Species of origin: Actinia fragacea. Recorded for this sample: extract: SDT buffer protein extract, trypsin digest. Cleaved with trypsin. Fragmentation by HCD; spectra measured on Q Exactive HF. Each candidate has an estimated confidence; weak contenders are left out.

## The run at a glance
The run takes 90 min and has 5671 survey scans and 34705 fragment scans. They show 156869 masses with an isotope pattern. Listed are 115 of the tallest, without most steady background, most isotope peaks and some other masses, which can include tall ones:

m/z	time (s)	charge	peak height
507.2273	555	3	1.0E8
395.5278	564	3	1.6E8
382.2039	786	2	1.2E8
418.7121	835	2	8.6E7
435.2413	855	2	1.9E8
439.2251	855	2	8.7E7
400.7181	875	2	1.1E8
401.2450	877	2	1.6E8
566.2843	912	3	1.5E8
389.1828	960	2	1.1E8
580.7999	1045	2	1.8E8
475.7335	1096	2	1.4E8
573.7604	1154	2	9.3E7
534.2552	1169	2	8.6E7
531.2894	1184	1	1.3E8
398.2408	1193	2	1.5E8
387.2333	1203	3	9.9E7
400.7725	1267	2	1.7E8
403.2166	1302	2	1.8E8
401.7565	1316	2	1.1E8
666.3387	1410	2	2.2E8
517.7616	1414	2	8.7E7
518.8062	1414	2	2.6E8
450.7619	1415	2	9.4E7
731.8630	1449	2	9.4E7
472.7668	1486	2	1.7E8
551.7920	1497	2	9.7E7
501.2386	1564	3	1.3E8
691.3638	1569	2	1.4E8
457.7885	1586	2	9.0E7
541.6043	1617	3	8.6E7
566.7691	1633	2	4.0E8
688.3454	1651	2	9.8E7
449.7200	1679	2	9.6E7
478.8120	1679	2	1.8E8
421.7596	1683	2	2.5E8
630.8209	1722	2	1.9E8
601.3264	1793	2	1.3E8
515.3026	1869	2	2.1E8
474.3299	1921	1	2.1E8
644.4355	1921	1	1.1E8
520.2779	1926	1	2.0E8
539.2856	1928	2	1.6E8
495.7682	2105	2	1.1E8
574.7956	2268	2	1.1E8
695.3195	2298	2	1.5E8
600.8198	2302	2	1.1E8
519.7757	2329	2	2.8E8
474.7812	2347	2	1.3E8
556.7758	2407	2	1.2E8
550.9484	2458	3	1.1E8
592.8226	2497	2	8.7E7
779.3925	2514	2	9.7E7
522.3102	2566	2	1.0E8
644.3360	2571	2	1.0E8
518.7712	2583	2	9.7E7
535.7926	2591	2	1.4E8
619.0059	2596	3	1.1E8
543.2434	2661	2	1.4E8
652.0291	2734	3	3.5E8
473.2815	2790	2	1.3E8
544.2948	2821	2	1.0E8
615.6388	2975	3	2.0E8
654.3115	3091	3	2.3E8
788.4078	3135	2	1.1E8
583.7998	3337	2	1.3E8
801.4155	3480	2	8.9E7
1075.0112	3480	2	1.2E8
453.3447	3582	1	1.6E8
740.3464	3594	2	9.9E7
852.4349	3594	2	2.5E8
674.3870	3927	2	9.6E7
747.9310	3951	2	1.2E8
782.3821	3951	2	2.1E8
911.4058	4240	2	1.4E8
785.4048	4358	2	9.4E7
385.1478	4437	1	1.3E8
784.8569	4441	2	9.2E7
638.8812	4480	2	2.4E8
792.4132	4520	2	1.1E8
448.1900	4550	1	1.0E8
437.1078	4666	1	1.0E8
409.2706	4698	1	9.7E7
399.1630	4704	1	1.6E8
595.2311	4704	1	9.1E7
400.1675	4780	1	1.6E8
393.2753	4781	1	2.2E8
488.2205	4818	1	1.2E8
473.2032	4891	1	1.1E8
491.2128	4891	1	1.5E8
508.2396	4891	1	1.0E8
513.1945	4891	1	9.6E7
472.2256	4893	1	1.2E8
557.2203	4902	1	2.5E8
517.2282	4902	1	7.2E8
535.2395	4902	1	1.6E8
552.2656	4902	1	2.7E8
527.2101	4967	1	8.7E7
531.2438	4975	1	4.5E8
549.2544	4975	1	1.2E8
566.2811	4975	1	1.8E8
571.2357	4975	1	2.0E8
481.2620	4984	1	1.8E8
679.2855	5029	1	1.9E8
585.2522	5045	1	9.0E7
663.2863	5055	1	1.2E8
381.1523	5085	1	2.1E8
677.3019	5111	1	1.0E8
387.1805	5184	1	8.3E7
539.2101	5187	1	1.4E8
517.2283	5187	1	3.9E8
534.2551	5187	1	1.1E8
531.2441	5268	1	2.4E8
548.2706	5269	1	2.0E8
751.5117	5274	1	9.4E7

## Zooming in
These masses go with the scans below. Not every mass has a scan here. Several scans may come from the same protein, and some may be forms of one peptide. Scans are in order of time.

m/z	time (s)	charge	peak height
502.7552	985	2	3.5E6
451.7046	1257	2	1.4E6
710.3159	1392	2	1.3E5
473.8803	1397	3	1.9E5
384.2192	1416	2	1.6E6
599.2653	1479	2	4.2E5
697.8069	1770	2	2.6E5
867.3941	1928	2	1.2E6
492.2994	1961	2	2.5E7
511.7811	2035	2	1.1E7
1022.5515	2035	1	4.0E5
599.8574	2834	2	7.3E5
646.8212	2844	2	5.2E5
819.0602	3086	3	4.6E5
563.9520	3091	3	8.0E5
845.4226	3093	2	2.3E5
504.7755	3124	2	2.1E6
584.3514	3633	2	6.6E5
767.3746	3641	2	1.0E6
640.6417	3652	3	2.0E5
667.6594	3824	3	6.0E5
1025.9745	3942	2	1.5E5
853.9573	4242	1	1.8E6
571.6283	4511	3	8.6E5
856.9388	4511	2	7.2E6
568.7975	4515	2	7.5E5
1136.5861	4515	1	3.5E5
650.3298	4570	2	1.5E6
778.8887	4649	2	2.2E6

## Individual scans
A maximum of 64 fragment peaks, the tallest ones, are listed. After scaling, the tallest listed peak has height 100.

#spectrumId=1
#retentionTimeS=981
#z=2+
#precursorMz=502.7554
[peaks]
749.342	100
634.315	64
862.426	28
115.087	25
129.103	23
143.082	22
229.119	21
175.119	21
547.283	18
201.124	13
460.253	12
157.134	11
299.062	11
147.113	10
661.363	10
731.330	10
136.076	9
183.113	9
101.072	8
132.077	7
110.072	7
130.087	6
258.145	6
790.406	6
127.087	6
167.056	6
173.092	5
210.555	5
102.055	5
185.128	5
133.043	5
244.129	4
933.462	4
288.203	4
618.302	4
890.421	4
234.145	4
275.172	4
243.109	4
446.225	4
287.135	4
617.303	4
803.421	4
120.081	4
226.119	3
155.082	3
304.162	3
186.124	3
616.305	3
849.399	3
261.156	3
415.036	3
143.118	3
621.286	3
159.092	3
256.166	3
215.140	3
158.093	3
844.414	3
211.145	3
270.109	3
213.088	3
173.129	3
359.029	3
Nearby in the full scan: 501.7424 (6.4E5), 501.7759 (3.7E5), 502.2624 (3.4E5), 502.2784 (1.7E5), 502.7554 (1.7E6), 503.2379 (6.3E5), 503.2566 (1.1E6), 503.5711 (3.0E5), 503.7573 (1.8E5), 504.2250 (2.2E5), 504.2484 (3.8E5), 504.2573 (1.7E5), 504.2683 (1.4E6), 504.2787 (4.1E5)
Fragment annotation:
| m/z | ion |
|---|---|
| 175.119 | y1 |
| 304.162 | y2 |
| 460.253 | y4 |
| 547.283 | y5 |
| 634.315 | y6 |
| 749.342 | y7 |
| 862.426 | y8 |
| 933.462 | y9 |
| 143.082 | b2 |
| 256.166 | b3 |
| 158.093 | y1-NH3 |
| 287.135 | y2-NH3 |
| 616.305 | y6-H2O |
| 731.330 | y7-H2O |
| 844.414 | y8-H2O |
| 115.087 | a2 |
| 157.134 | internal AI-CO |
| 185.128 | internal AI |
| 201.124 | internal ID-CO |
| 226.119 | internal SGV-H2O |
| 229.119 | internal ID |
| 244.129 | internal SGV |
| 102.055 | imm(E) |
What it could be:
1. AAIDSSGVER [0.99]
Protein: Proteasome subunit beta (LOC116299225, A0A6P8I584, Actinia tenebrosa)

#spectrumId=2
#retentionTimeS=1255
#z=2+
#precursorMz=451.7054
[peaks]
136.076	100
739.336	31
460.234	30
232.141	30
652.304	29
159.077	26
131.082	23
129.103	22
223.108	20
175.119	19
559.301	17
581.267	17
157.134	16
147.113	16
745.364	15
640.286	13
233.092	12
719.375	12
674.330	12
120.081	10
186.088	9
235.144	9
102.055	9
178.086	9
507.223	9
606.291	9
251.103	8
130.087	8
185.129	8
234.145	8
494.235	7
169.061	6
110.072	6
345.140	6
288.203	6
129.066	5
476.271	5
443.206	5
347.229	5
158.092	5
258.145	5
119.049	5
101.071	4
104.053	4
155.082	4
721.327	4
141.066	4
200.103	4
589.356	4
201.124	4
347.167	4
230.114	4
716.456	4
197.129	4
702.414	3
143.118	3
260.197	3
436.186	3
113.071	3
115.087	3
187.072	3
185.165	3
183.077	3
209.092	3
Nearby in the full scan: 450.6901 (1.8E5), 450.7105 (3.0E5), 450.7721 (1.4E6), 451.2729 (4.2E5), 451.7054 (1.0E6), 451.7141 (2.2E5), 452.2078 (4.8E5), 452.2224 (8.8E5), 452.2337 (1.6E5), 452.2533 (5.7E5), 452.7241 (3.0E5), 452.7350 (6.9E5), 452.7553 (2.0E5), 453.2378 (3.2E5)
Fragment annotation:
| m/z | ion |
|---|---|
| 175.119 | y1 |
| 232.141 | y2 |
| 347.167 | y3 |
| 494.235 | y4 |
| 581.267 | y5 |
| 652.304 | y6 |
| 739.336 | y7 |
| 251.103 | b2 |
| 158.092 | y1-NH3 |
| 721.327 | y7-H2O |
| 233.092 | b2-H2O |
| 223.108 | a2 |
| 131.082 | internal SA-CO |
| 141.066 | internal SA-H2O |
| 159.077 | internal SA |
| 120.081 | imm(F) |
| 136.076 | imm(Y) |
What it could be:
1. YSASFDGR [0.99]
Protein: Actin-interacting protein 1 (LOC116298675, A0A6P8ICY5, Actinia tenebrosa)

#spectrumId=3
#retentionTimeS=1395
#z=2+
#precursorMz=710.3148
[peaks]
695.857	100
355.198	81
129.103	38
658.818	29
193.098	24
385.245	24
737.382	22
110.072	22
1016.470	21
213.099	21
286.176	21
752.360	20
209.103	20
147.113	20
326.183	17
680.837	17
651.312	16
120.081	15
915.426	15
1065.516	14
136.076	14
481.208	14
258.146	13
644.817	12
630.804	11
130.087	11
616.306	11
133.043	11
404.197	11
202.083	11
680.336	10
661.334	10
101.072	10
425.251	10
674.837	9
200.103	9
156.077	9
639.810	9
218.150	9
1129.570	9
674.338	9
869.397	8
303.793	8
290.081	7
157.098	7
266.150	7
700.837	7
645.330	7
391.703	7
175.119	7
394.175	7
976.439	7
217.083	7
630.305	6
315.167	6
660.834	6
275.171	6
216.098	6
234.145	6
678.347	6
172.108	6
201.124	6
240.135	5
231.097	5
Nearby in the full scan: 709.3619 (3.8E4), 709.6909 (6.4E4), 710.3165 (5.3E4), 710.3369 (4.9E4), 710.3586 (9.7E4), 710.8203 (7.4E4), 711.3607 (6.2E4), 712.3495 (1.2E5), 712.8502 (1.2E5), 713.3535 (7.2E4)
Fragment annotation:
| m/z | ion |
|---|---|
| 147.113 | y1 |
| 234.145 | y2 |
| 394.175 | y3 |
| 481.208 | y4 |
| 651.312 | y6 |
| 752.360 | y7 |
| 915.426 | y8 |
| 1016.470 | y9 |
| 157.098 | b2 |
| 130.087 | y1-NH3 |
| 129.103 | a2 |
| 240.135 | internal GLS-H2O |
| 258.146 | internal GLS |
| 133.043 | imm(C(cam)) |
| 136.076 | imm(Y) |
What it could be:
1. VGSC[Carbamidomethyl]TYTGLSC[Carbamidomethyl]SK [0.99]
Protein: Ganglioside GM2 activator-like (LOC116307943, A0A6P8J8N3, Actinia tenebrosa)

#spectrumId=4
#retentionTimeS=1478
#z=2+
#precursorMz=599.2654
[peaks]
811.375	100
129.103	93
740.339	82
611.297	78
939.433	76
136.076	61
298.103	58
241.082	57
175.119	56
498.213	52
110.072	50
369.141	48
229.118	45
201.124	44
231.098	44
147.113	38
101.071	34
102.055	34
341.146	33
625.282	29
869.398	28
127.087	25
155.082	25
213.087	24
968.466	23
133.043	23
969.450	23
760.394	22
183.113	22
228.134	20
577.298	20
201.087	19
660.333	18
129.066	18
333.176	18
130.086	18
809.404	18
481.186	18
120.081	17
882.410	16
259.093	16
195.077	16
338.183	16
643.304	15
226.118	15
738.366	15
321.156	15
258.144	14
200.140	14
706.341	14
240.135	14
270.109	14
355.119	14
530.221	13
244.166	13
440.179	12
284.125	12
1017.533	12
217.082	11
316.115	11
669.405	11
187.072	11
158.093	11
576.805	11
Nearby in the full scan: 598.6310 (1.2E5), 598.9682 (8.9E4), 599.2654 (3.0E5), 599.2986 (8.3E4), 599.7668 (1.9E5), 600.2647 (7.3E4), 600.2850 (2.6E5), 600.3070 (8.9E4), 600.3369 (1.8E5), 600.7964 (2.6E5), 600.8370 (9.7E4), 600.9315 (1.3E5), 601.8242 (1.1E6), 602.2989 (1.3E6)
Fragment annotation:
| m/z | ion |
|---|---|
| 175.119 | y1 |
| 338.183 | y2 |
| 498.213 | y3 |
| 611.297 | y4 |
| 740.339 | y5 |
| 811.375 | y6 |
| 882.410 | y7 |
| 939.433 | y8 |
| 259.093 | b2 |
| 316.115 | b3 |
| 158.093 | y1-NH3 |
| 321.156 | y2-NH3 |
| 481.186 | y3-NH3 |
| 241.082 | b2-H2O |
| 298.103 | b3-H2O |
| 369.141 | b4-H2O |
| 440.179 | b5-H2O |
| 102.055 | a1 |
| 231.098 | a2 |
| 101.071 | internal GA-CO |
| 129.066 | internal GA |
| 187.072 | internal EG |
| 201.087 | internal AE |
| 133.043 | imm(C(cam)) |
| 136.076 | imm(Y) |
What it could be:
1. EEGAAEIC[Carbamidomethyl]YR [0.99]
Protein: Deoxynucleoside triphosphate triphosphohydrolase SAMHD1-like (LOC116299487, A0A6P8I7M4, Actinia tenebrosa)

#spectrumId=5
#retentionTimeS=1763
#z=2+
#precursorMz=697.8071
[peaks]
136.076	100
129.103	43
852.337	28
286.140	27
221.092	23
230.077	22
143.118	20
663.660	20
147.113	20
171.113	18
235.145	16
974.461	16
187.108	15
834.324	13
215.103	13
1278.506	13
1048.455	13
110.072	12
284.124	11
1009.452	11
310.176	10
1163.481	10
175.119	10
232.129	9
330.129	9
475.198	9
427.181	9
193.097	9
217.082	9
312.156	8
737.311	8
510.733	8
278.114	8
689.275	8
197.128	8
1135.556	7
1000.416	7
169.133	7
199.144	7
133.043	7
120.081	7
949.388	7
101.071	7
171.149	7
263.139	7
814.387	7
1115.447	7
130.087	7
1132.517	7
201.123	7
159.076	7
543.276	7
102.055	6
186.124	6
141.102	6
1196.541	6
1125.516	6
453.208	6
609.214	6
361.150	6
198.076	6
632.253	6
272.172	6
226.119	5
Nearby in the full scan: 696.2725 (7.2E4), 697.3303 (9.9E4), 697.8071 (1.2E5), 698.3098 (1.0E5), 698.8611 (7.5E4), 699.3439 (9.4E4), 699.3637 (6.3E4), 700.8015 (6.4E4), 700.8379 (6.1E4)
Fragment annotation:
| m/z | ion |
|---|---|
| 232.129 | y2 |
| 543.276 | y5 |
| 221.092 | b2 |
| 278.114 | b3 |
| 609.214 | b6 |
| 737.311 | b7 |
| 852.337 | b8 |
| 949.388 | b9 |
| 475.198 | b9^2 |
| 1048.455 | b10 |
| 1163.481 | b11 |
| 215.103 | y2-NH3 |
| 330.129 | y3-NH3 |
| 361.150 | b4-H2O |
| 834.324 | b8-H2O |
| 193.097 | a2 |
| 312.156 | internal DPV |
| 427.181 | internal DPVD |
| 136.076 | imm(Y) |
What it could be:
1. YGGTDDKDPVDNV [0.99]
Protein: Deoxynucleoside triphosphate triphosphohydrolase SAMHD1-like (LOC116299487, A0A6P8I7M4, Actinia tenebrosa)

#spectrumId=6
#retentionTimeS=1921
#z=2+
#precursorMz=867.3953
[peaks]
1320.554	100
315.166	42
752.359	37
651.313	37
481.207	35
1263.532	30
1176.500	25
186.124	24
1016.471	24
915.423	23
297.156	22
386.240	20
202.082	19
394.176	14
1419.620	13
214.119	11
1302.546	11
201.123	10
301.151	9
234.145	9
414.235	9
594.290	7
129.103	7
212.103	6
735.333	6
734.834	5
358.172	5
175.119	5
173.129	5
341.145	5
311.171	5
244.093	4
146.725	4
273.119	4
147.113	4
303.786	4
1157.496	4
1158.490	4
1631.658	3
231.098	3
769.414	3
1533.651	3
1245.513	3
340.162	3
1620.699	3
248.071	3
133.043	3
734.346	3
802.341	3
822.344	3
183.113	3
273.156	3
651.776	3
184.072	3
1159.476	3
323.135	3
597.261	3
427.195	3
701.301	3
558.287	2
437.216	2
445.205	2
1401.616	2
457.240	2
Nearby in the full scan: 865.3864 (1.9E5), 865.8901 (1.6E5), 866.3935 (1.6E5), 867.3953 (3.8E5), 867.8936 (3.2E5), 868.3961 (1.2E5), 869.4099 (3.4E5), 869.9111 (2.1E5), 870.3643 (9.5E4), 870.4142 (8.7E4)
Relative to scan 3, this peptide measures about 314.16 Da heavier. Recurring here: that scan's y1, y2, y3, y4, y6, y7, y8 and y9.
Fragment annotation:
| m/z | ion |
|---|---|
| 147.113 | y1 |
| 234.145 | y2 |
| 394.176 | y3 |
| 481.207 | y4 |
| 594.290 | y5 |
| 651.313 | y6 |
| 752.359 | y7 |
| 915.423 | y8 |
| 1016.471 | y9 |
| 1176.500 | y10 |
| 1263.532 | y11 |
| 1320.554 | y12 |
| 1419.620 | y13 |
| 1620.699 | y15 |
| 201.123 | b2 |
| 315.166 | b3 |
| 414.235 | b4 |
| 558.287 | b6 |
| 129.103 | y1-H2O |
| 734.346 | y7-H2O |
| 735.333 | y7-NH3 |
| 1158.490 | y10-H2O |
| 1159.476 | y10-NH3 |
| 1245.513 | y11-H2O |
| 1302.546 | y12-H2O |
| 651.776 | y12-H2O^2 |
| 1401.616 | y13-H2O |
| 183.113 | b2-H2O |
| 297.156 | b3-H2O |
| 802.341 | b8-NH3 |
| 173.129 | a2 |
| 386.240 | a4 |
| 184.072 | internal SN-H2O |
| 186.124 | internal NV-CO |
| 202.082 | internal SN |
| 214.119 | internal NV |
| 248.071 | internal SC[Carbamidomethyl] |
| 301.151 | internal SNV |
| 358.172 | internal SNVG |
| 133.043 | imm(C(cam)) |
What it could be:
1. ISNVGSC[Carbamidomethyl]TYTGLSC[Carbamidomethyl]SK [0.99]
Protein: Ganglioside GM2 activator-like (LOC116307943, A0A6P8J8N3, Actinia tenebrosa)

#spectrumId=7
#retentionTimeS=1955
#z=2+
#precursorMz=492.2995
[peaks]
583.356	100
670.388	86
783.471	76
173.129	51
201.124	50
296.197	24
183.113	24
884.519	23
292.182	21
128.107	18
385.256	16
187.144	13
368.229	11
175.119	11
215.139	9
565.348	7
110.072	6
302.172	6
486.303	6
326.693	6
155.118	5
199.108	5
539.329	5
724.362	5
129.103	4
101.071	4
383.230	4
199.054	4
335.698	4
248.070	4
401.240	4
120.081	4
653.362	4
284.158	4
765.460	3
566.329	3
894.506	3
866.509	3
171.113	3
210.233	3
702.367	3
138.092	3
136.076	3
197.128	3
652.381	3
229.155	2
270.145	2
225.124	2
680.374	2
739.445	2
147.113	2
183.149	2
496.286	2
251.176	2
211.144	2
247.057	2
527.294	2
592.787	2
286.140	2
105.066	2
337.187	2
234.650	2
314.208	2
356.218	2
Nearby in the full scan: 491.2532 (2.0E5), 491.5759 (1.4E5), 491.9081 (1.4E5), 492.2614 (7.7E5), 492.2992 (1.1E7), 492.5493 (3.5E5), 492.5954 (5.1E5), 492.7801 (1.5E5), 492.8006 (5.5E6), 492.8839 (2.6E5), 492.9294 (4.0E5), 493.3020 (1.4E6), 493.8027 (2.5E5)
Fragment annotation:
| m/z | ion |
|---|---|
| 385.256 | y3 |
| 486.303 | y4 |
| 583.356 | y5 |
| 292.182 | y5^2 |
| 670.388 | y6 |
| 335.698 | y6^2 |
| 783.471 | y7 |
| 884.519 | y8 |
| 201.124 | b2 |
| 314.208 | b3 |
| 401.240 | b4 |
| 368.229 | y3-NH3 |
| 234.650 | y4-H2O^2 |
| 565.348 | y5-H2O |
| 566.329 | y5-NH3 |
| 652.381 | y6-H2O |
| 653.362 | y6-NH3 |
| 326.693 | y6-H2O^2 |
| 765.460 | y7-H2O |
| 866.509 | y8-H2O |
| 183.113 | b2-H2O |
| 296.197 | b3-H2O |
| 383.230 | b4-H2O |
| 173.129 | a2 |
| 171.113 | internal PT-CO |
| 187.144 | internal TL-CO |
| 197.128 | internal PV |
| 199.108 | internal PT |
| 215.139 | internal TL |
| 284.158 | internal TLS-H2O |
| 286.140 | internal SPT |
| 302.172 | internal TLS |
What it could be:
1. VTLSPTPVR[Methyl] [0.30]
2. something else [0.70]
Protein: Ganglioside GM2 activator-like (LOC116307943, A0A6P8J8N3, Actinia tenebrosa), if the peptide is right

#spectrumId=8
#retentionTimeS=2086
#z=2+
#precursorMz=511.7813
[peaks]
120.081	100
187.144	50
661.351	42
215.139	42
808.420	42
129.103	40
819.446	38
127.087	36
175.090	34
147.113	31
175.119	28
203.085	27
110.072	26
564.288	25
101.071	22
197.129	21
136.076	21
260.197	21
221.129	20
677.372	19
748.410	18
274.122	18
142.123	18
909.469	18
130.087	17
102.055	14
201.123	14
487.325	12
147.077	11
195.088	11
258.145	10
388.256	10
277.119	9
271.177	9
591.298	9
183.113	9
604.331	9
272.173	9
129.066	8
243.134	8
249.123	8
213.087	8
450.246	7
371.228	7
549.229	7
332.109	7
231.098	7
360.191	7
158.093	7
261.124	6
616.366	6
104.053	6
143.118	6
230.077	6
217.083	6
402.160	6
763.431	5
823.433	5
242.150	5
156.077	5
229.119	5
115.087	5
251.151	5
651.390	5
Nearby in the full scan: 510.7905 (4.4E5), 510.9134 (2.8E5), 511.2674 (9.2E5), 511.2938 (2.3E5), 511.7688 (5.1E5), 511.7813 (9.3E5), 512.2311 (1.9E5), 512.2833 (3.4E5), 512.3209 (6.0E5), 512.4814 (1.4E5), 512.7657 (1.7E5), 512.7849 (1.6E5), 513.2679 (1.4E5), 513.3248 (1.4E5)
Fragment annotation:
| m/z | ion |
|---|---|
| 147.113 | y1 |
| 260.197 | y2 |
| 604.331 | y6 |
| 661.351 | y7 |
| 808.420 | y8 |
| 909.469 | y9 |
| 215.139 | b2 |
| 129.103 | y1-H2O |
| 130.087 | y1-NH3 |
| 371.228 | y3-H2O |
| 197.129 | b2-H2O |
| 187.144 | a2 |
| 102.055 | imm(E) |
| 120.081 | imm(F) |
What it could be:
1. ITFGGSAEIK [0.99]
Protein: Ganglioside GM2 activator-like (LOC116307943, A0A6P8J8N3, Actinia tenebrosa)
Another precursor seems to contribute: AMAAINGAFR (2+, m/z 511.27): y1 175.119, b2 203.085, b3 274.122, y4 450.246, y5 564.288, y6 677.372, y7 748.410, y8 819.446

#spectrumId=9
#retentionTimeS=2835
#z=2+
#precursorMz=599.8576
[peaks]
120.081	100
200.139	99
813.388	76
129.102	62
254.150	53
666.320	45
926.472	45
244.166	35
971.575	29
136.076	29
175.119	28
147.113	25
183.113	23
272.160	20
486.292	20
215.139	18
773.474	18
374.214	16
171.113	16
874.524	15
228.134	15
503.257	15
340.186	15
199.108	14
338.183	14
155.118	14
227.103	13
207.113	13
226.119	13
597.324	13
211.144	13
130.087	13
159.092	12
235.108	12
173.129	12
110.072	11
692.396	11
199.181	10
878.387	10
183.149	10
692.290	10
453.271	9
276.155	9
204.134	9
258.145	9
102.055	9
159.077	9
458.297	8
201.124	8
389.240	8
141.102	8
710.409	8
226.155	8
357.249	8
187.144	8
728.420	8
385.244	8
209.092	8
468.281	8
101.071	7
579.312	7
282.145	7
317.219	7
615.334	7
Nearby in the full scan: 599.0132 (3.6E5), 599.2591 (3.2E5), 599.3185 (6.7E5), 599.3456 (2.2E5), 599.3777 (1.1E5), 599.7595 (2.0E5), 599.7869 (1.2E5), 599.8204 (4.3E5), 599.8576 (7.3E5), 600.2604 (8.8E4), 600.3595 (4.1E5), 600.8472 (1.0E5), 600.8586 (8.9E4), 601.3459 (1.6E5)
Fragment annotation:
| m/z | ion |
|---|---|
| 147.113 | y1 |
| 244.166 | y2 |
| 357.249 | y3 |
| 458.297 | y4 |
| 773.474 | y7 |
| 874.524 | y8 |
| 971.575 | y9 |
| 486.292 | y9^2 |
| 228.134 | b2 |
| 129.102 | y1-H2O |
| 130.087 | y1-NH3 |
| 226.155 | y2-H2O |
| 200.139 | a2 |
| 615.334 | internal PTTTIT |
What it could be:
1. NLPTTTITLPK [0.99]
Protein: Ganglioside GM2 activator-like (LOC116307943, A0A6P8J8N3, Actinia tenebrosa)

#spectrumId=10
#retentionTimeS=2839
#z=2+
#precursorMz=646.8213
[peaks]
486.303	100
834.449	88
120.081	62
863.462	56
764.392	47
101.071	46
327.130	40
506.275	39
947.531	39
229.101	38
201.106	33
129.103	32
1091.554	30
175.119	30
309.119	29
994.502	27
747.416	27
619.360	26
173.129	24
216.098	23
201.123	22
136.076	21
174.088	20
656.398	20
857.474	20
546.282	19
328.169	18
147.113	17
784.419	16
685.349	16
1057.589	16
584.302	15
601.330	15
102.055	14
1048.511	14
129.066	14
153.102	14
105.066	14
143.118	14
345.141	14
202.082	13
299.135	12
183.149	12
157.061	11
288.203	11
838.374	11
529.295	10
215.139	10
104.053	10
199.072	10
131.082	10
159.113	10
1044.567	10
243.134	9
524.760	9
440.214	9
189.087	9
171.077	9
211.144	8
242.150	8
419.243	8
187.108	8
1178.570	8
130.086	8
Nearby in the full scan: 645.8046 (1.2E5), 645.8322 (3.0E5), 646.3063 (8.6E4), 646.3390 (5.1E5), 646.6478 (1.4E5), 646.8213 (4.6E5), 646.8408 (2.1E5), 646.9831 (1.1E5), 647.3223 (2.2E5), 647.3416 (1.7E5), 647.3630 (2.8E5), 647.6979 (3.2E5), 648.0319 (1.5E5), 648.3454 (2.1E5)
Fragment annotation:
| m/z | ion |
|---|---|
| 175.119 | y1 |
| 486.303 | y4 |
| 601.330 | y5 |
| 764.392 | y6 |
| 863.462 | y7 |
| 994.502 | y8 |
| 1091.554 | y9 |
| 546.282 | y9^2 |
| 202.082 | b2 |
| 299.135 | b3 |
| 584.302 | y5-NH3 |
| 174.088 | a2 |
| 328.169 | internal PMV |
| 104.053 | imm(M) |
| 136.076 | imm(Y) |
What it could be:
1. NSPMVYDPLTR [0.99]
Protein: Sterol carrier protein 2 (LOC116302758, A0A6P8IMF4, Actinia tenebrosa)
Another precursor seems to contribute: ESQLSQISMLR (2+, m/z 646.34): y2 288.203, b3 345.141, y3 419.243, y4 506.275, y5 619.360, y6 747.416, y7 834.449, y8 947.531

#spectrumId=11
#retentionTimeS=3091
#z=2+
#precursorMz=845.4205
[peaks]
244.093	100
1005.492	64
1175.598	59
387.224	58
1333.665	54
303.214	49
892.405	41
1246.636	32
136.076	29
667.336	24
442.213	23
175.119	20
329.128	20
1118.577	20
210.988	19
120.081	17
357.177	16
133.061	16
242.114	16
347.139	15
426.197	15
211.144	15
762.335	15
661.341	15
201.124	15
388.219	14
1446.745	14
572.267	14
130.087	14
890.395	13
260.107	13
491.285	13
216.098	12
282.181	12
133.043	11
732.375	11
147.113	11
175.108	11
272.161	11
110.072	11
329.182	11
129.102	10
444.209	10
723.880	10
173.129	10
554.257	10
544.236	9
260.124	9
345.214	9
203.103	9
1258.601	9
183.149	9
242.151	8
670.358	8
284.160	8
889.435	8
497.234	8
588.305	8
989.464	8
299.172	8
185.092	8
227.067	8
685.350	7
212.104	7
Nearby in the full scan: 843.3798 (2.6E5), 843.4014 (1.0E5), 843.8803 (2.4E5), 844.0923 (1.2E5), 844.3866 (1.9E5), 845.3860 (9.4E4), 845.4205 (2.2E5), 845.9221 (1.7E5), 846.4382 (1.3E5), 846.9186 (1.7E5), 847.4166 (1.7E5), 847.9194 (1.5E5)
Fragment annotation:
| m/z | ion |
|---|---|
| 175.119 | y1 |
| 303.214 | y2 |
| 661.341 | y5 |
| 732.375 | y6 |
| 892.405 | y7 |
| 1005.492 | y8 |
| 1118.577 | y9 |
| 1175.598 | y10 |
| 588.305 | y10^2 |
| 1246.636 | y11 |
| 1333.665 | y12 |
| 667.336 | y12^2 |
| 1446.745 | y13 |
| 723.880 | y13^2 |
| 244.093 | b2 |
| 357.177 | b3 |
| 444.209 | b4 |
| 572.267 | b6 |
| 685.350 | b7 |
| 227.067 | b2-NH3 |
| 426.197 | b4-H2O |
| 497.234 | b5-H2O |
| 554.257 | b6-H2O |
| 216.098 | a2 |
| 329.182 | a3 |
| 173.129 | internal LS-CO |
| 201.124 | internal LS |
| 242.151 | internal QL |
| 272.161 | internal LSA |
| 133.043 | imm(C(cam)) |
What it could be:
1. DQLSAGIIC[Carbamidomethyl]AGWDKR [0.99]
Protein: Proteasome subunit beta (LOC116299225, A0A6P8I584, Actinia tenebrosa)

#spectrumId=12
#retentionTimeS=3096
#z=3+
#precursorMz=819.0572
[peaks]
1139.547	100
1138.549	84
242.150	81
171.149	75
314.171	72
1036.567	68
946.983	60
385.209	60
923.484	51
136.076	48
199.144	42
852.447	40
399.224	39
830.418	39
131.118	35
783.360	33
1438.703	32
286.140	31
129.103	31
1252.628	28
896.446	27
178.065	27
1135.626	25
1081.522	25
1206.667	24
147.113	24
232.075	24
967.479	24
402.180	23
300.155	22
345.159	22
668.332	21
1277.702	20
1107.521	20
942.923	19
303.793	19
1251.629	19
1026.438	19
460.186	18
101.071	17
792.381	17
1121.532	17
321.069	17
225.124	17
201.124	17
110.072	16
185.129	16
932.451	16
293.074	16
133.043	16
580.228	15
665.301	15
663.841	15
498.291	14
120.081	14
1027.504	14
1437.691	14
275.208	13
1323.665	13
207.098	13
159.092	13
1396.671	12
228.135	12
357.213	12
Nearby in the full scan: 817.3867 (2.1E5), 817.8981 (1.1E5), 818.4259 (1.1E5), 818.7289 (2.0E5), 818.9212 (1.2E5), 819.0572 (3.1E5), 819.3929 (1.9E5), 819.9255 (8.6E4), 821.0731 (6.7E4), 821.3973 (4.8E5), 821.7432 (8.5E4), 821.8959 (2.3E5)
Fragment annotation:
| m/z | ion |
|---|---|
| 147.113 | y1 |
| 275.208 | y2 |
| 852.447 | y7 |
| 923.484 | y8 |
| 1036.567 | y9 |
| 1135.626 | y10 |
| 1206.667 | y11 |
| 1277.702 | y12 |
| 946.983 | y19^2 |
| 242.150 | b2 |
| 402.180 | b3 |
| 129.103 | y1-H2O |
| 225.124 | b2-NH3 |
| 286.140 | internal PTS |
| 101.071 | imm(Q) |
| 120.081 | imm(F) |
| 133.043 | imm(C(cam)) |
What it could be:
1. LQC[Carbamidomethyl]C[Carbamidomethyl]PTSDGSAAAVLASEDFVKK isolated at M+1 [0.90]
Protein: Sterol carrier protein 2 (LOC116302758, A0A6P8IMF4, Actinia tenebrosa)

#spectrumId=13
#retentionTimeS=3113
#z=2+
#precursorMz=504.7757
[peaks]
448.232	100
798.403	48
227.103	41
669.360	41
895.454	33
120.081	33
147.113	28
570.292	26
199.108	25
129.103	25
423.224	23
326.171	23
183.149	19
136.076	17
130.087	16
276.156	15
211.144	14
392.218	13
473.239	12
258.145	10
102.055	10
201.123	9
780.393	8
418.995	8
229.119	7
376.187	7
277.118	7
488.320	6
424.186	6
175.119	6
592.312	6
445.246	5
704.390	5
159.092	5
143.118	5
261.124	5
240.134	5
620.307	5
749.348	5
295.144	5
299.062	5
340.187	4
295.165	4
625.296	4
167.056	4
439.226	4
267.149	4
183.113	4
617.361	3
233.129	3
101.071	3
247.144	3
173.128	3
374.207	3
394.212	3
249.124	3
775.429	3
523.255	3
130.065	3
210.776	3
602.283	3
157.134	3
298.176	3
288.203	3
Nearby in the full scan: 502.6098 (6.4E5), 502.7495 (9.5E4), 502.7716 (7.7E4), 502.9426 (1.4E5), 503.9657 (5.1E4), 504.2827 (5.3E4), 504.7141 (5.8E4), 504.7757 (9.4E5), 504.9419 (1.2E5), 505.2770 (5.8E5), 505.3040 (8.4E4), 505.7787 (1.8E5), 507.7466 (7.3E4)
Fragment annotation:
| m/z | ion |
|---|---|
| 147.113 | y1 |
| 276.156 | y2 |
| 423.224 | y3 |
| 570.292 | y4 |
| 669.360 | y5 |
| 798.403 | y6 |
| 895.454 | y7 |
| 448.232 | y7^2 |
| 211.144 | b2 |
| 340.187 | b3 |
| 129.103 | y1-H2O |
| 130.087 | y1-NH3 |
| 258.145 | y2-H2O |
| 780.393 | y6-H2O |
| 439.226 | y7-H2O^2 |
| 183.149 | a2 |
| 199.108 | internal PE-CO |
| 201.123 | internal EV-CO |
| 227.103 | internal PE |
| 229.119 | internal EV |
| 247.144 | internal VF |
| 249.124 | internal FE-CO |
| 267.149 | internal FF-CO |
| 277.118 | internal FE |
| 295.144 | internal FF |
| 326.171 | internal PEV |
| 376.187 | internal EVF |
| 394.212 | internal VFF |
| 424.186 | internal FFE |
| 473.239 | internal PEVF |
| 523.255 | internal EVFF |
| 620.307 | internal PEVFF |
| 749.348 | internal PEVFFE |
| 102.055 | imm(E) |
| 120.081 | imm(F) |
What it could be:
1. LPEVFFEK [0.99]
Protein: Deoxynucleoside triphosphate triphosphohydrolase SAMHD1-like (LOC116299487, A0A6P8I7M4, Actinia tenebrosa)

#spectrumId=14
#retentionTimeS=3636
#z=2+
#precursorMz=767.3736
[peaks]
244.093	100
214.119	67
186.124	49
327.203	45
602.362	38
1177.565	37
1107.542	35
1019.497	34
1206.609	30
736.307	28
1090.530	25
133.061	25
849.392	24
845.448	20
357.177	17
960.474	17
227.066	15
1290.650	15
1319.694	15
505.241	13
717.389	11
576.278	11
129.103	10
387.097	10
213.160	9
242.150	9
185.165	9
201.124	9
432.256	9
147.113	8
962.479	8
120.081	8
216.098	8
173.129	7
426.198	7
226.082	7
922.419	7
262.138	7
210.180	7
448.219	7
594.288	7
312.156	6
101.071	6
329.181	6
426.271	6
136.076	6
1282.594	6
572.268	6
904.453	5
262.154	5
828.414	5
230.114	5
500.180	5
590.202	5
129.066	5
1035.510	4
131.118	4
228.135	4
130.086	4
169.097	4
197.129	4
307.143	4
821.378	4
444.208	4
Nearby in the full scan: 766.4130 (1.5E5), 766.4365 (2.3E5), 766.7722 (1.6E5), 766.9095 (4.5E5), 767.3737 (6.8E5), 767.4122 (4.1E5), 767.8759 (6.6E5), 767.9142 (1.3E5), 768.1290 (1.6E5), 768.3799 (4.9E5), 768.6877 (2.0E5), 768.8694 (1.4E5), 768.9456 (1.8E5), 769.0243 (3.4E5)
Against scan 11, the neutral mass is about 156.09 Da lighter. The peaks in common include scan 11's b2, b3, b4 and b6. Shifted by that mass: that scan's y5 to 505.241 (y4 here), y6 to 576.278 (y5 here), y7 to 736.307 (y6 here), y8 to 849.392 (y7 here), y9 to 962.479 (y8 here).
Fragment annotation:
| m/z | ion |
|---|---|
| 147.113 | y1 |
| 262.138 | y2 |
| 448.219 | y3 |
| 505.241 | y4 |
| 576.278 | y5 |
| 736.307 | y6 |
| 849.392 | y7 |
| 962.479 | y8 |
| 1019.497 | y9 |
| 1090.530 | y10 |
| 1177.565 | y11 |
| 1290.650 | y12 |
| 244.093 | b2 |
| 357.177 | b3 |
| 444.208 | b4 |
| 572.268 | b6 |
| 129.103 | y1-H2O |
| 130.086 | y1-NH3 |
| 226.082 | b2-H2O |
| 227.066 | b2-NH3 |
| 426.198 | b4-H2O |
| 216.098 | a2 |
| 329.181 | a3 |
| 129.066 | internal AG |
| 173.129 | internal LS-CO |
| 201.124 | internal LS |
| 242.150 | internal QL |
| 101.071 | imm(Q) |
What it could be:
1. DQLSAGIIC[Carbamidomethyl]AGWDK [0.99]
Protein: Proteasome subunit beta (LOC116299225, A0A6P8I584, Actinia tenebrosa)

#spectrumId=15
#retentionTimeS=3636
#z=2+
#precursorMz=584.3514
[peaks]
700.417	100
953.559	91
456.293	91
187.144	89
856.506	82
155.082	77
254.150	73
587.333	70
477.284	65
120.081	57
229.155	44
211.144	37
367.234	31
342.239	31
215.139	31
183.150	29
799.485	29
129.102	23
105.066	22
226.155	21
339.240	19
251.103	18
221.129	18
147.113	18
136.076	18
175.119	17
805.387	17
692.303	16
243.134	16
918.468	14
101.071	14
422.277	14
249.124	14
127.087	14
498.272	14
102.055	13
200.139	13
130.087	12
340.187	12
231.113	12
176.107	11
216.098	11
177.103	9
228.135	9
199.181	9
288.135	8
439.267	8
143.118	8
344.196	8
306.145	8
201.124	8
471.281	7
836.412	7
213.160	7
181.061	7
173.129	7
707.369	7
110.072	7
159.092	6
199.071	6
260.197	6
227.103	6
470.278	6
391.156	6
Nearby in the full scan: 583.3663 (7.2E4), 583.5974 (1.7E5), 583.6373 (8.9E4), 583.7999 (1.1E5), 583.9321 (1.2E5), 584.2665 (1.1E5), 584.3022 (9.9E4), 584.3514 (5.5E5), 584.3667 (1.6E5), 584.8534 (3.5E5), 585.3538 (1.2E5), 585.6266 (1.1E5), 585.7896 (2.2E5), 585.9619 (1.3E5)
Fragment annotation:
| m/z | ion |
|---|---|
| 175.119 | y1 |
| 456.293 | y4 |
| 587.333 | y5 |
| 700.417 | y6 |
| 799.485 | y7 |
| 856.506 | y8 |
| 953.559 | y9 |
| 477.284 | y9^2 |
| 215.139 | b2 |
| 439.267 | y4-NH3 |
| 187.144 | a2 |
| 127.087 | internal PG-CO |
| 155.082 | internal PG |
| 183.150 | internal IP-CO |
| 211.144 | internal IP |
| 213.160 | internal VL |
| 254.150 | internal PGV |
| 367.234 | internal IPGV |
| 498.272 | internal PGVLM |
What it could be:
1. TIPGVLMPLAR [0.99]
Protein: dihydroxy-acid dehydratase (LOC116304635, A0A6P8IVZ7, Actinia tenebrosa)

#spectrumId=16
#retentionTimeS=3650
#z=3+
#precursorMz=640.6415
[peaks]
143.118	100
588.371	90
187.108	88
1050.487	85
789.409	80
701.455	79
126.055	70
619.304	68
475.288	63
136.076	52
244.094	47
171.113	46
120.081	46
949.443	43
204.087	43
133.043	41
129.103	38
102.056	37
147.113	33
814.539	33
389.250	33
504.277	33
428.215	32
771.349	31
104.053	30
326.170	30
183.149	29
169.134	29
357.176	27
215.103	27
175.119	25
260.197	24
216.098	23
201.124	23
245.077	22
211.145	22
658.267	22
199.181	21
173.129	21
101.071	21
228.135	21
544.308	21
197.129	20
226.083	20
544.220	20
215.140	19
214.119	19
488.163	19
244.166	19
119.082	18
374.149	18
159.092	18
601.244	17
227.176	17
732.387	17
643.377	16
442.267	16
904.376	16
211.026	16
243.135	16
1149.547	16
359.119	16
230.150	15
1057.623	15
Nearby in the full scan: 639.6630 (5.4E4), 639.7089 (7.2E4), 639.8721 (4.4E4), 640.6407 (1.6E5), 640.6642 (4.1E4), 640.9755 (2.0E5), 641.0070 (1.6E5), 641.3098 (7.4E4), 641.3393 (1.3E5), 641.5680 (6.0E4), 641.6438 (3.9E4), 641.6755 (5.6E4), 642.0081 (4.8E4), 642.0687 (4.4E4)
Fragment annotation:
| m/z | ion |
|---|---|
| 175.119 | y1 |
| 389.250 | y3 |
| 504.277 | y4 |
| 619.304 | y5 |
| 732.387 | y6 |
| 789.409 | y7 |
| 949.443 | y8 |
| 1050.487 | y9 |
| 1149.547 | y10 |
| 171.113 | b2 |
| 544.220 | b5 |
| 658.267 | b6 |
| 771.349 | b7 |
| 143.118 | a2 |
| 357.176 | internal ENL |
| 488.163 | internal DEEN |
| 102.056 | imm(E) |
| 133.043 | imm(C(cam)) |
What it could be:
1. AVDEENLVTC[Carbamidomethyl]GLDDTIR [0.99]
Protein: Actin-interacting protein 1 (LOC116298675, A0A6P8ICY5, Actinia tenebrosa)

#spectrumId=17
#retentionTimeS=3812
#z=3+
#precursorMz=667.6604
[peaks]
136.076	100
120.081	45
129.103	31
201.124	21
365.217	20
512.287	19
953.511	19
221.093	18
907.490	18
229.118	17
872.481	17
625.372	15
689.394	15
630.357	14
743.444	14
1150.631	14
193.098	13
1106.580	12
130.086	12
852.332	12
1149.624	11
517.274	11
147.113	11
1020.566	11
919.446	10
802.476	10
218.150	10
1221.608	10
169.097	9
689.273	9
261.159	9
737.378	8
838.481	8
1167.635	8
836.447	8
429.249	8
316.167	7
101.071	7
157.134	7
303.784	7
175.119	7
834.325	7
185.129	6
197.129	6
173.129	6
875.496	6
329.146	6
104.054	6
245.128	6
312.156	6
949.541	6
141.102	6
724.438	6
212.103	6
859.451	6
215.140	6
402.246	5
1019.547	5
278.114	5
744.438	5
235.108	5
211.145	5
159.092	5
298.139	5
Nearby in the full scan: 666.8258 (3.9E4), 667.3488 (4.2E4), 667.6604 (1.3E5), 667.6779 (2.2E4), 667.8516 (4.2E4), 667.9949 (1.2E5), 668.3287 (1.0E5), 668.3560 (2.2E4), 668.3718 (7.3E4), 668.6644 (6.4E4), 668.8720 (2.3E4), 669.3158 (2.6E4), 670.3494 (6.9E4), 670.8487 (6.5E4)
Against scan 5, this peptide measures about 606.36 Da heavier. The peaks in common include scan 5's b2, b3 and b8. Moved by the same mass: that scan's y2 to 838.481 (y7 here), y5 to 1149.624 (y10 here).
Fragment annotation:
| m/z | ion |
|---|---|
| 147.113 | y1 |
| 218.150 | y2 |
| 365.217 | y3 |
| 512.287 | y4 |
| 625.372 | y5 |
| 724.438 | y6 |
| 838.481 | y7 |
| 953.511 | y8 |
| 1149.624 | y10 |
| 919.446 | y17^2 |
| 221.093 | b2 |
| 278.114 | b3 |
| 852.332 | b8 |
| 129.103 | y1-H2O |
| 130.086 | y1-NH3 |
| 201.124 | y2-NH3 |
| 834.325 | b8-H2O |
| 193.098 | a2 |
| 197.129 | internal PV |
| 261.159 | internal LF |
| 312.156 | internal DPV |
| 329.146 | internal VDN |
| 120.081 | imm(F) |
| 136.076 | imm(Y) |
| 1150.631 | y10 isotope |
What it could be:
1. YGGTDDKDPVDNVLFFAK [0.99]
Protein: Deoxynucleoside triphosphate triphosphohydrolase SAMHD1-like (LOC116299487, A0A6P8I7M4, Actinia tenebrosa)
Another precursor seems to contribute: APFLAVAENLYK (2+, m/z 668.37): b2 169.097, b3 316.167, b4 429.249, y6 737.378, y7 836.447, y8 907.490, y9 1020.566, y10 1167.635

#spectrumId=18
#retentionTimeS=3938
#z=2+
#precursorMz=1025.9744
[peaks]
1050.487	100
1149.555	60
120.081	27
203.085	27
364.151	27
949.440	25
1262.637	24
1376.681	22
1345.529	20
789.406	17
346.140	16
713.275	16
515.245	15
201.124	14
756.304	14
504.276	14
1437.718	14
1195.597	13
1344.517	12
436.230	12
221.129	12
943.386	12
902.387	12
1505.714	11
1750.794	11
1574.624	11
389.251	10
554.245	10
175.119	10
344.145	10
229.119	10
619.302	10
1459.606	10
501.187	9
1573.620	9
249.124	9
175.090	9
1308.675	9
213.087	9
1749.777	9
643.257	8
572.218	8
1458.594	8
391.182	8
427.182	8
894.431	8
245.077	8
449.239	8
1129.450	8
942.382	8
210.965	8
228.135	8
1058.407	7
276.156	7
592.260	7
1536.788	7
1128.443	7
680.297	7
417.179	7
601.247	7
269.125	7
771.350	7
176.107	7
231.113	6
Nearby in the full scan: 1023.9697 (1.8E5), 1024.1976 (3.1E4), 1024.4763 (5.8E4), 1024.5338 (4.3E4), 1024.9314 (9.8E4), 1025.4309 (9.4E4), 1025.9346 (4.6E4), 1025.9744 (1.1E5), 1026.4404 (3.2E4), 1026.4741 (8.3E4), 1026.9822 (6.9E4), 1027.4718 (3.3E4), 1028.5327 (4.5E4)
Compared with scan 16, this peptide measures about 131.03 Da heavier. Recurring here: that scan's y1, y3, y4, y5, y7, y8, y9 and y10. Shifted by that mass: scan 16's b7 to 902.387 (b8 here).
Fragment annotation:
| m/z | ion |
|---|---|
| 175.119 | y1 |
| 389.251 | y3 |
| 504.276 | y4 |
| 619.302 | y5 |
| 789.406 | y7 |
| 949.440 | y8 |
| 1050.487 | y9 |
| 1149.555 | y10 |
| 1262.637 | y11 |
| 1376.681 | y12 |
| 1505.714 | y13 |
| 1749.777 | y15 |
| 203.085 | b2 |
| 417.179 | b4 |
| 902.387 | b8 |
| 175.090 | a2 |
| 201.124 | internal VT |
| 228.135 | internal NL |
| 229.119 | internal LD |
| 245.077 | internal DE |
| 344.145 | internal VDE |
| 1750.794 | y15 isotope |
What it could be:
1. MAVDEENLVTC[Carbamidomethyl]GLDDTIR [0.99]
Protein: Actin-interacting protein 1 (LOC116298675, A0A6P8ICY5, Actinia tenebrosa)

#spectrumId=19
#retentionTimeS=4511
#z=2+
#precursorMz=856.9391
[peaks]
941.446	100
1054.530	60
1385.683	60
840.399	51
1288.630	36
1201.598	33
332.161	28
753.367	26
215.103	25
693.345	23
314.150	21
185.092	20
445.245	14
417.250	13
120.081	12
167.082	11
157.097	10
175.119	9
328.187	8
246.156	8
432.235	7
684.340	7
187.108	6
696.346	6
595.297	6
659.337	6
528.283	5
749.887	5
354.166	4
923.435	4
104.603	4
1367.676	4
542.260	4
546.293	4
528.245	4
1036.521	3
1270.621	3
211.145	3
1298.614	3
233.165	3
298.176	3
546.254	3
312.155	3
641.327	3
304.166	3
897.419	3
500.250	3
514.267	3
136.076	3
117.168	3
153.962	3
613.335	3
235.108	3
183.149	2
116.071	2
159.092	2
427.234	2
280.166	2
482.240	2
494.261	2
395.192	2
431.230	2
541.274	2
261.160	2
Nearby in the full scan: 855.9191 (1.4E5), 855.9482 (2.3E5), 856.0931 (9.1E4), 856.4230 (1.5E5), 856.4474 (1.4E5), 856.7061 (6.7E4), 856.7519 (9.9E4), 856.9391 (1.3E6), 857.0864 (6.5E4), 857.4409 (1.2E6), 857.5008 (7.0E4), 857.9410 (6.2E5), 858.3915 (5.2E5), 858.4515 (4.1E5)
Fragment annotation:
| m/z | ion |
|---|---|
| 175.119 | y1 |
| 246.156 | y2 |
| 432.235 | y3 |
| 595.297 | y4 |
| 696.346 | y5 |
| 753.367 | y6 |
| 840.399 | y7 |
| 941.446 | y8 |
| 1054.530 | y9 |
| 1201.598 | y10 |
| 1288.630 | y11 |
| 1385.683 | y12 |
| 693.345 | y12^2 |
| 749.887 | y13^2 |
| 215.103 | b2 |
| 328.187 | b3 |
| 659.337 | b6 |
| 923.435 | y8-H2O |
| 1036.521 | y9-H2O |
| 1270.621 | y11-H2O |
| 1367.676 | y12-H2O |
| 684.340 | y12-H2O^2 |
| 494.261 | b5-H2O |
| 641.327 | b6-H2O |
| 187.108 | a2 |
| 157.097 | internal PS-CO |
| 167.082 | internal PS-H2O |
| 183.149 | internal LP-CO |
| 185.092 | internal PS |
| 211.145 | internal LP |
| 233.165 | internal FL-CO |
| 235.108 | internal SF |
| 261.160 | internal FL |
| 280.166 | internal LPS-H2O |
| 298.176 | internal LPS |
| 314.150 | internal PSF-H2O |
| 332.161 | internal PSF |
| 445.245 | internal LPSF |
| 546.293 | internal PSFLT |
| 120.081 | imm(F) |
| 136.076 | imm(Y) |
| 159.092 | imm(W) |
What it could be:
1. VDLPSFLTSGTYWAR [0.99]
Protein: Ganglioside GM2 activator-like (LOC116307943, A0A6P8J8N3, Actinia tenebrosa)

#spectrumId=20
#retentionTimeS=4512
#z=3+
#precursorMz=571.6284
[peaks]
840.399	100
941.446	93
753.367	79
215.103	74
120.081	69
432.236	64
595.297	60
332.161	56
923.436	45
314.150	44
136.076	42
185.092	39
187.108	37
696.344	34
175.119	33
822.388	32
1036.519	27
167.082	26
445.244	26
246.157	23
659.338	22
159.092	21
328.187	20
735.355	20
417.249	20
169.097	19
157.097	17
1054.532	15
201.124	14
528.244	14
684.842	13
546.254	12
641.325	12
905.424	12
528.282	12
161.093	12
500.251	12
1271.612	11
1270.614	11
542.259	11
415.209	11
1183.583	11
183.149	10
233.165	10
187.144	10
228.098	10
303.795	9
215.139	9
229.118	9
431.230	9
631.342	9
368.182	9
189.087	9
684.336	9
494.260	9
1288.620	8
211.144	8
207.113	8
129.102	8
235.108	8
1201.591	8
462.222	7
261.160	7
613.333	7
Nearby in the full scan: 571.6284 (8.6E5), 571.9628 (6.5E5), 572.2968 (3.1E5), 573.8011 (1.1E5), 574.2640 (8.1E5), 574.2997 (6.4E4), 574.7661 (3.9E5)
Same neutral mass as scan 19, in a different charge state and at about the same time. Recurring here: that scan's y4, y5, y6, y7, y8, y9, y10 and y11.
Fragment annotation:
| m/z | ion |
|---|---|
| 175.119 | y1 |
| 246.157 | y2 |
| 432.236 | y3 |
| 595.297 | y4 |
| 696.344 | y5 |
| 753.367 | y6 |
| 840.399 | y7 |
| 941.446 | y8 |
| 1054.532 | y9 |
| 1201.591 | y10 |
| 1288.620 | y11 |
| 215.103 | b2 |
| 328.187 | b3 |
| 659.338 | b6 |
| 415.209 | y3-NH3 |
| 735.355 | y6-H2O |
| 368.182 | y6-H2O^2 |
| 822.388 | y7-H2O |
| 923.436 | y8-H2O |
| 462.222 | y8-H2O^2 |
| 1036.519 | y9-H2O |
| 1183.583 | y10-H2O |
| 1270.614 | y11-H2O |
| 1271.612 | y11-NH3 |
| 684.336 | y12-H2O^2 |
| 494.260 | b5-H2O |
| 641.325 | b6-H2O |
| 187.108 | a2 |
| 631.342 | a6 |
| 157.097 | internal PS-CO |
| 161.093 | internal TS-CO |
| 167.082 | internal PS-H2O |
| 183.149 | internal LP-CO |
| 185.092 | internal PS |
| 187.144 | internal LT-CO |
| 189.087 | internal TS |
| 201.124 | internal DL-CO |
| 207.113 | internal SF-CO |
| 211.144 | internal LP |
| 215.139 | internal LT |
| 229.118 | internal DL |
| 233.165 | internal FL-CO |
| 235.108 | internal SF |
| 261.160 | internal FL |
| 314.150 | internal PSF-H2O |
| 332.161 | internal PSF |
| 445.244 | internal LPSF |
| 120.081 | imm(F) |
| 136.076 | imm(Y) |
| 159.092 | imm(W) |
| 684.842 | y12-H2O^2 isotope |
What it could be:
1. VDLPSFLTSGTYWAR [0.99]
Protein: Ganglioside GM2 activator-like (LOC116307943, A0A6P8J8N3, Actinia tenebrosa)

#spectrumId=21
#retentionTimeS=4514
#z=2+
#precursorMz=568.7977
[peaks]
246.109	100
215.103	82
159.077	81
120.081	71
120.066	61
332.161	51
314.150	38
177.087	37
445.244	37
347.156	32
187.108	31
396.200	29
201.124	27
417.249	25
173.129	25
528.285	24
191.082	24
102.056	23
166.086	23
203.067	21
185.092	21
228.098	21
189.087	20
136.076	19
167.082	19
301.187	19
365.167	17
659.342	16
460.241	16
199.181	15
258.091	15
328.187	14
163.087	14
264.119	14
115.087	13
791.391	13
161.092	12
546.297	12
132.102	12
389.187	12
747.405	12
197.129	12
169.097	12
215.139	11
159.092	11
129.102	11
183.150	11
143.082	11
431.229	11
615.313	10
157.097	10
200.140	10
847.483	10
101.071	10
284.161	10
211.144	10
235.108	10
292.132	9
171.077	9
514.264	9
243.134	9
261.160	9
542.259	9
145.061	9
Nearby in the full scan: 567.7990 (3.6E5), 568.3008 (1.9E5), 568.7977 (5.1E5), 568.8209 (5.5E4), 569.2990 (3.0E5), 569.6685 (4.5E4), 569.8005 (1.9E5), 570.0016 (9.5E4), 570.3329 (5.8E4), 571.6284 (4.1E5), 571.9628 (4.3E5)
Compared with scan 20, this peptide measures about 576.28 Da lighter. Recurring here: that scan's b2, b3 and b6. Moved by the same mass: scan 20's y5 to 120.066 (y1 here), y6 to 177.087 (y2 here), y7 to 264.119 (y3 here), y8 to 365.167 (y4 here).
Fragment annotation:
| m/z | ion |
|---|---|
| 120.066 | y1 |
| 177.087 | y2 |
| 264.119 | y3 |
| 365.167 | y4 |
| 215.103 | b2 |
| 328.187 | b3 |
| 659.342 | b6 |
| 102.056 | y1-H2O |
| 159.077 | y2-H2O |
| 246.109 | y3-H2O |
| 347.156 | y4-H2O |
| 460.241 | y5-H2O |
| 791.391 | y8-H2O |
| 187.108 | a2 |
| 145.061 | internal SG |
| 157.097 | internal PS-CO |
| 161.092 | internal TS-CO |
| 167.082 | internal PS-H2O |
| 171.077 | internal TS-H2O |
| 183.150 | internal LP-CO |
| 185.092 | internal PS |
| 189.087 | internal TS |
| 197.129 | internal LT-H2O |
| 211.144 | internal LP |
| 215.139 | internal LT |
| 235.108 | internal SF |
| 261.160 | internal FL |
| 314.150 | internal PSF-H2O |
| 332.161 | internal PSF |
| 445.244 | internal LPSF |
| 120.081 | imm(F) |
What it could be:
1. VDLPSFLTSGT [0.99]
Protein: Ganglioside GM2 activator-like (LOC116307943, A0A6P8J8N3, Actinia tenebrosa)

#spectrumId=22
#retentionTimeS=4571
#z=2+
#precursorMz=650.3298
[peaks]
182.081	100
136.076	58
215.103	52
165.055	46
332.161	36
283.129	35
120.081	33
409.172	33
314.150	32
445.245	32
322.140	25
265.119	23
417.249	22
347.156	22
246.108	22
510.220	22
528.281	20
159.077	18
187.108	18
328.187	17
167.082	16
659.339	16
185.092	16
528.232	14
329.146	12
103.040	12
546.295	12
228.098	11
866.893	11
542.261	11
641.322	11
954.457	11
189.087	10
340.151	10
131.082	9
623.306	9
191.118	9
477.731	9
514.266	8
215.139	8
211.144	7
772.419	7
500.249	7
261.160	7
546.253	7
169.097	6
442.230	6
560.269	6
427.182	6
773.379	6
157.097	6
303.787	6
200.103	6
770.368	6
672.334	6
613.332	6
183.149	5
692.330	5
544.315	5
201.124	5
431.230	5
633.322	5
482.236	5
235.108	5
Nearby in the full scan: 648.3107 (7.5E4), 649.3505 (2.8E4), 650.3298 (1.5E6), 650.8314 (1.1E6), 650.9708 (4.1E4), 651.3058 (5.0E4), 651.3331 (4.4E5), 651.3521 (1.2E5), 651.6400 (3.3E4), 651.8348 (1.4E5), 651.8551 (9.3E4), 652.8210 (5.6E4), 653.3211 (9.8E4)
Against scan 21, this peptide measures about 163.06 Da heavier. Shared peaks include that scan's b2, b3 and b6. Moved by the same mass: that scan's y1 to 283.129 (y2 here), y2 to 340.151 (y3 here), y3 to 427.182 (y4 here), y4 to 528.232 (y5 here).
Fragment annotation:
| m/z | ion |
|---|---|
| 182.081 | y1 |
| 283.129 | y2 |
| 340.151 | y3 |
| 427.182 | y4 |
| 528.232 | y5 |
| 641.322 | y6 |
| 215.103 | b2 |
| 328.187 | b3 |
| 659.339 | b6 |
| 772.419 | b7 |
| 265.119 | y2-H2O |
| 322.140 | y3-H2O |
| 409.172 | y4-H2O |
| 510.220 | y5-H2O |
| 623.306 | y6-H2O |
| 770.368 | y7-H2O |
| 954.457 | y9-H2O |
| 187.108 | a2 |
| 131.082 | internal GT-CO |
| 157.097 | internal PS-CO |
| 159.077 | internal GT |
| 167.082 | internal PS-H2O |
| 183.149 | internal LP-CO |
| 185.092 | internal PS |
| 189.087 | internal TS |
| 211.144 | internal LP |
| 215.139 | internal LT |
| 228.098 | internal TSG-H2O |
| 235.108 | internal SF |
| 246.108 | internal TSG |
| 261.160 | internal FL |
| 314.150 | internal PSF-H2O |
| 332.161 | internal PSF |
| 347.156 | internal TSGT |
| 445.245 | internal LPSF |
| 546.295 | internal PSFLT |
| 633.322 | internal PSFLTS |
| 120.081 | imm(F) |
| 136.076 | imm(Y) |
What it could be:
1. VDLPSFLTSGTY [0.99]
Protein: Ganglioside GM2 activator-like (LOC116307943, A0A6P8J8N3, Actinia tenebrosa)

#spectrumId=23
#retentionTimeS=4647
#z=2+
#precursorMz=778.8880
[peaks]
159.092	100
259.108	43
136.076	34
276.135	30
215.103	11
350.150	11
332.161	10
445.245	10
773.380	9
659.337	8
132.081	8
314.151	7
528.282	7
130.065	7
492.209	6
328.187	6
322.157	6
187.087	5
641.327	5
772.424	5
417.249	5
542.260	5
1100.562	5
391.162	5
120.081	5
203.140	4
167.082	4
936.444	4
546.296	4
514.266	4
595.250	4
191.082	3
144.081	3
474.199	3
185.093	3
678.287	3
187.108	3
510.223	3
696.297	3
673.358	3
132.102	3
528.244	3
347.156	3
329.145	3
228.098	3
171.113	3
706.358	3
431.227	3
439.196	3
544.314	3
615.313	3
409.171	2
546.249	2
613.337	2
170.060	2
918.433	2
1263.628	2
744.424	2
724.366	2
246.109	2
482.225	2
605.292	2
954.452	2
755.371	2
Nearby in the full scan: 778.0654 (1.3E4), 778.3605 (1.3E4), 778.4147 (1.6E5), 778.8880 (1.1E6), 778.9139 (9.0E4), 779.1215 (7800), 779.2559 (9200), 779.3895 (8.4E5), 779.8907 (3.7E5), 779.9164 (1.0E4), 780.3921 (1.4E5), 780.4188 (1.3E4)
Relative to scan 20, the neutral mass is about 156.10 Da lighter. The peaks in common include scan 20's b2, b3 and b6. Shifted by that mass: scan 20's y3 to 276.135 (y2 here), y4 to 439.196 (y3 here).
Fragment annotation:
| m/z | ion |
|---|---|
| 276.135 | y2 |
| 439.196 | y3 |
| 215.103 | b2 |
| 328.187 | b3 |
| 659.337 | b6 |
| 772.424 | b7 |
| 641.327 | b6-H2O |
| 1100.562 | b11-H2O |
| 1263.628 | b12-H2O |
| 187.108 | a2 |
| 167.082 | internal PS-H2O |
| 185.093 | internal PS |
| 228.098 | internal TSG-H2O |
| 246.109 | internal TSG |
| 314.151 | internal PSF-H2O |
| 322.157 | internal YW-CO |
| 332.161 | internal PSF |
| 347.156 | internal TSGT |
| 350.150 | internal YW |
| 409.171 | internal SGTY |
| 445.245 | internal LPSF |
| 546.296 | internal PSFLT |
| 120.081 | imm(F) |
| 136.076 | imm(Y) |
| 159.092 | imm(W) |
What it could be:
1. VDLPSFLTSGTYWA [0.85]
2. something else [0.15]
Protein: Ganglioside GM2 activator-like (LOC116307943, A0A6P8J8N3, Actinia tenebrosa)

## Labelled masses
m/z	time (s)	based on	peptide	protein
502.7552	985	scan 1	AAIDSSGVER	Proteasome subunit beta (A0A6P8I584)
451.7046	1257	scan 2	YSASFDGR	Actin-interacting protein 1 (A0A6P8ICY5)
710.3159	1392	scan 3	VGSC[Carbamidomethyl]TYTGLSC[Carbamidomethyl]SK	Ganglioside GM2 activator-like (A0A6P8J8N3)
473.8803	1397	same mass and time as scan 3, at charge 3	VGSC[Carbamidomethyl]TYTGLSC[Carbamidomethyl]SK	Ganglioside GM2 activator-like (A0A6P8J8N3)
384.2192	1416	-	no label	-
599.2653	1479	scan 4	EEGAAEIC[Carbamidomethyl]YR	Deoxynucleoside triphosphate triphosphohydrolase SAMHD1-like (A0A6P8I7M4)
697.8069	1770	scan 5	YGGTDDKDPVDNV	Deoxynucleoside triphosphate triphosphohydrolase SAMHD1-like (A0A6P8I7M4)
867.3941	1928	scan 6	ISNVGSC[Carbamidomethyl]TYTGLSC[Carbamidomethyl]SK	Ganglioside GM2 activator-like (A0A6P8J8N3)
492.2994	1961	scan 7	VTLSPTPVR[Methyl] (only a guess)	Ganglioside GM2 activator-like (A0A6P8J8N3), if the peptide is right
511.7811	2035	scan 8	ITFGGSAEIK	Ganglioside GM2 activator-like (A0A6P8J8N3)
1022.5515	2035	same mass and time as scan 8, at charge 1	ITFGGSAEIK	Ganglioside GM2 activator-like (A0A6P8J8N3)
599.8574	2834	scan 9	NLPTTTITLPK	Ganglioside GM2 activator-like (A0A6P8J8N3)
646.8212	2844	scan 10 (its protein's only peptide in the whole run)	NSPMVYDPLTR	Sterol carrier protein 2 (A0A6P8IMF4) (rests on one peptide)
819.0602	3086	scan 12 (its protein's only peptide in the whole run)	LQC[Carbamidomethyl]C[Carbamidomethyl]PTSDGSAAAVLASEDFVKK isolated at M+1	Sterol carrier protein 2 (A0A6P8IMF4) (rests on one peptide)
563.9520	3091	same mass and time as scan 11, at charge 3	DQLSAGIIC[Carbamidomethyl]AGWDKR	Proteasome subunit beta (A0A6P8I584)
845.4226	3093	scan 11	DQLSAGIIC[Carbamidomethyl]AGWDKR	Proteasome subunit beta (A0A6P8I584)
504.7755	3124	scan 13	LPEVFFEK	Deoxynucleoside triphosphate triphosphohydrolase SAMHD1-like (A0A6P8I7M4)
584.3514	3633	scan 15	TIPGVLMPLAR	dihydroxy-acid dehydratase (A0A6P8IVZ7)
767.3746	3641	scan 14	DQLSAGIIC[Carbamidomethyl]AGWDK	Proteasome subunit beta (A0A6P8I584)
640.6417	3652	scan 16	AVDEENLVTC[Carbamidomethyl]GLDDTIR	Actin-interacting protein 1 (A0A6P8ICY5)
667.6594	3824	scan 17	YGGTDDKDPVDNVLFFAK	Deoxynucleoside triphosphate triphosphohydrolase SAMHD1-like (A0A6P8I7M4)
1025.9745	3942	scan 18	MAVDEENLVTC[Carbamidomethyl]GLDDTIR	Actin-interacting protein 1 (A0A6P8ICY5)
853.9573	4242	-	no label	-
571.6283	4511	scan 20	VDLPSFLTSGTYWAR	Ganglioside GM2 activator-like (A0A6P8J8N3)
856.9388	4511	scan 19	VDLPSFLTSGTYWAR	Ganglioside GM2 activator-like (A0A6P8J8N3)
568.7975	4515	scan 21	VDLPSFLTSGT	Ganglioside GM2 activator-like (A0A6P8J8N3)
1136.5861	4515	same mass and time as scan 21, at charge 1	VDLPSFLTSGT	Ganglioside GM2 activator-like (A0A6P8J8N3)
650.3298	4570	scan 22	VDLPSFLTSGTY	Ganglioside GM2 activator-like (A0A6P8J8N3)
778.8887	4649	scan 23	VDLPSFLTSGTYWA	Ganglioside GM2 activator-like (A0A6P8J8N3)

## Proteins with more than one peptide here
- Scans 1, 11 and 14: 3 peptides of Proteasome subunit beta (LOC116299225, A0A6P8I584, Actinia tenebrosa). These scans cover residues 120-134 and 205-214 of its 228 residues.
- Scans 2, 16 and 18: 3 peptides of Actin-interacting protein 1 (LOC116298675, A0A6P8ICY5, Actinia tenebrosa). These scans cover residues 340-347 and 372-389 of its 607 residues.
- Scans 3, 6, 8, 9, 19, 20, 21, 22 and 23: 8 peptides of Ganglioside GM2 activator-like (LOC116307943, A0A6P8J8N3, Actinia tenebrosa). These scans cover residues 52-61, 91-106 and 125-150 of its 172 residues. Scan 7 may belong here too.
- Scans 4, 5, 13 and 17: 4 peptides of Deoxynucleoside triphosphate triphosphohydrolase SAMHD1-like (LOC116299487, A0A6P8I7M4, Actinia tenebrosa). These scans cover residues 14-23, 176-193 and 211-218 of its 260 residues.
- Scans 10 and 12: 2 peptides of Sterol carrier protein 2 (LOC116302758, A0A6P8IMF4, Actinia tenebrosa). These scans cover residues 202-235 of its 534 residues.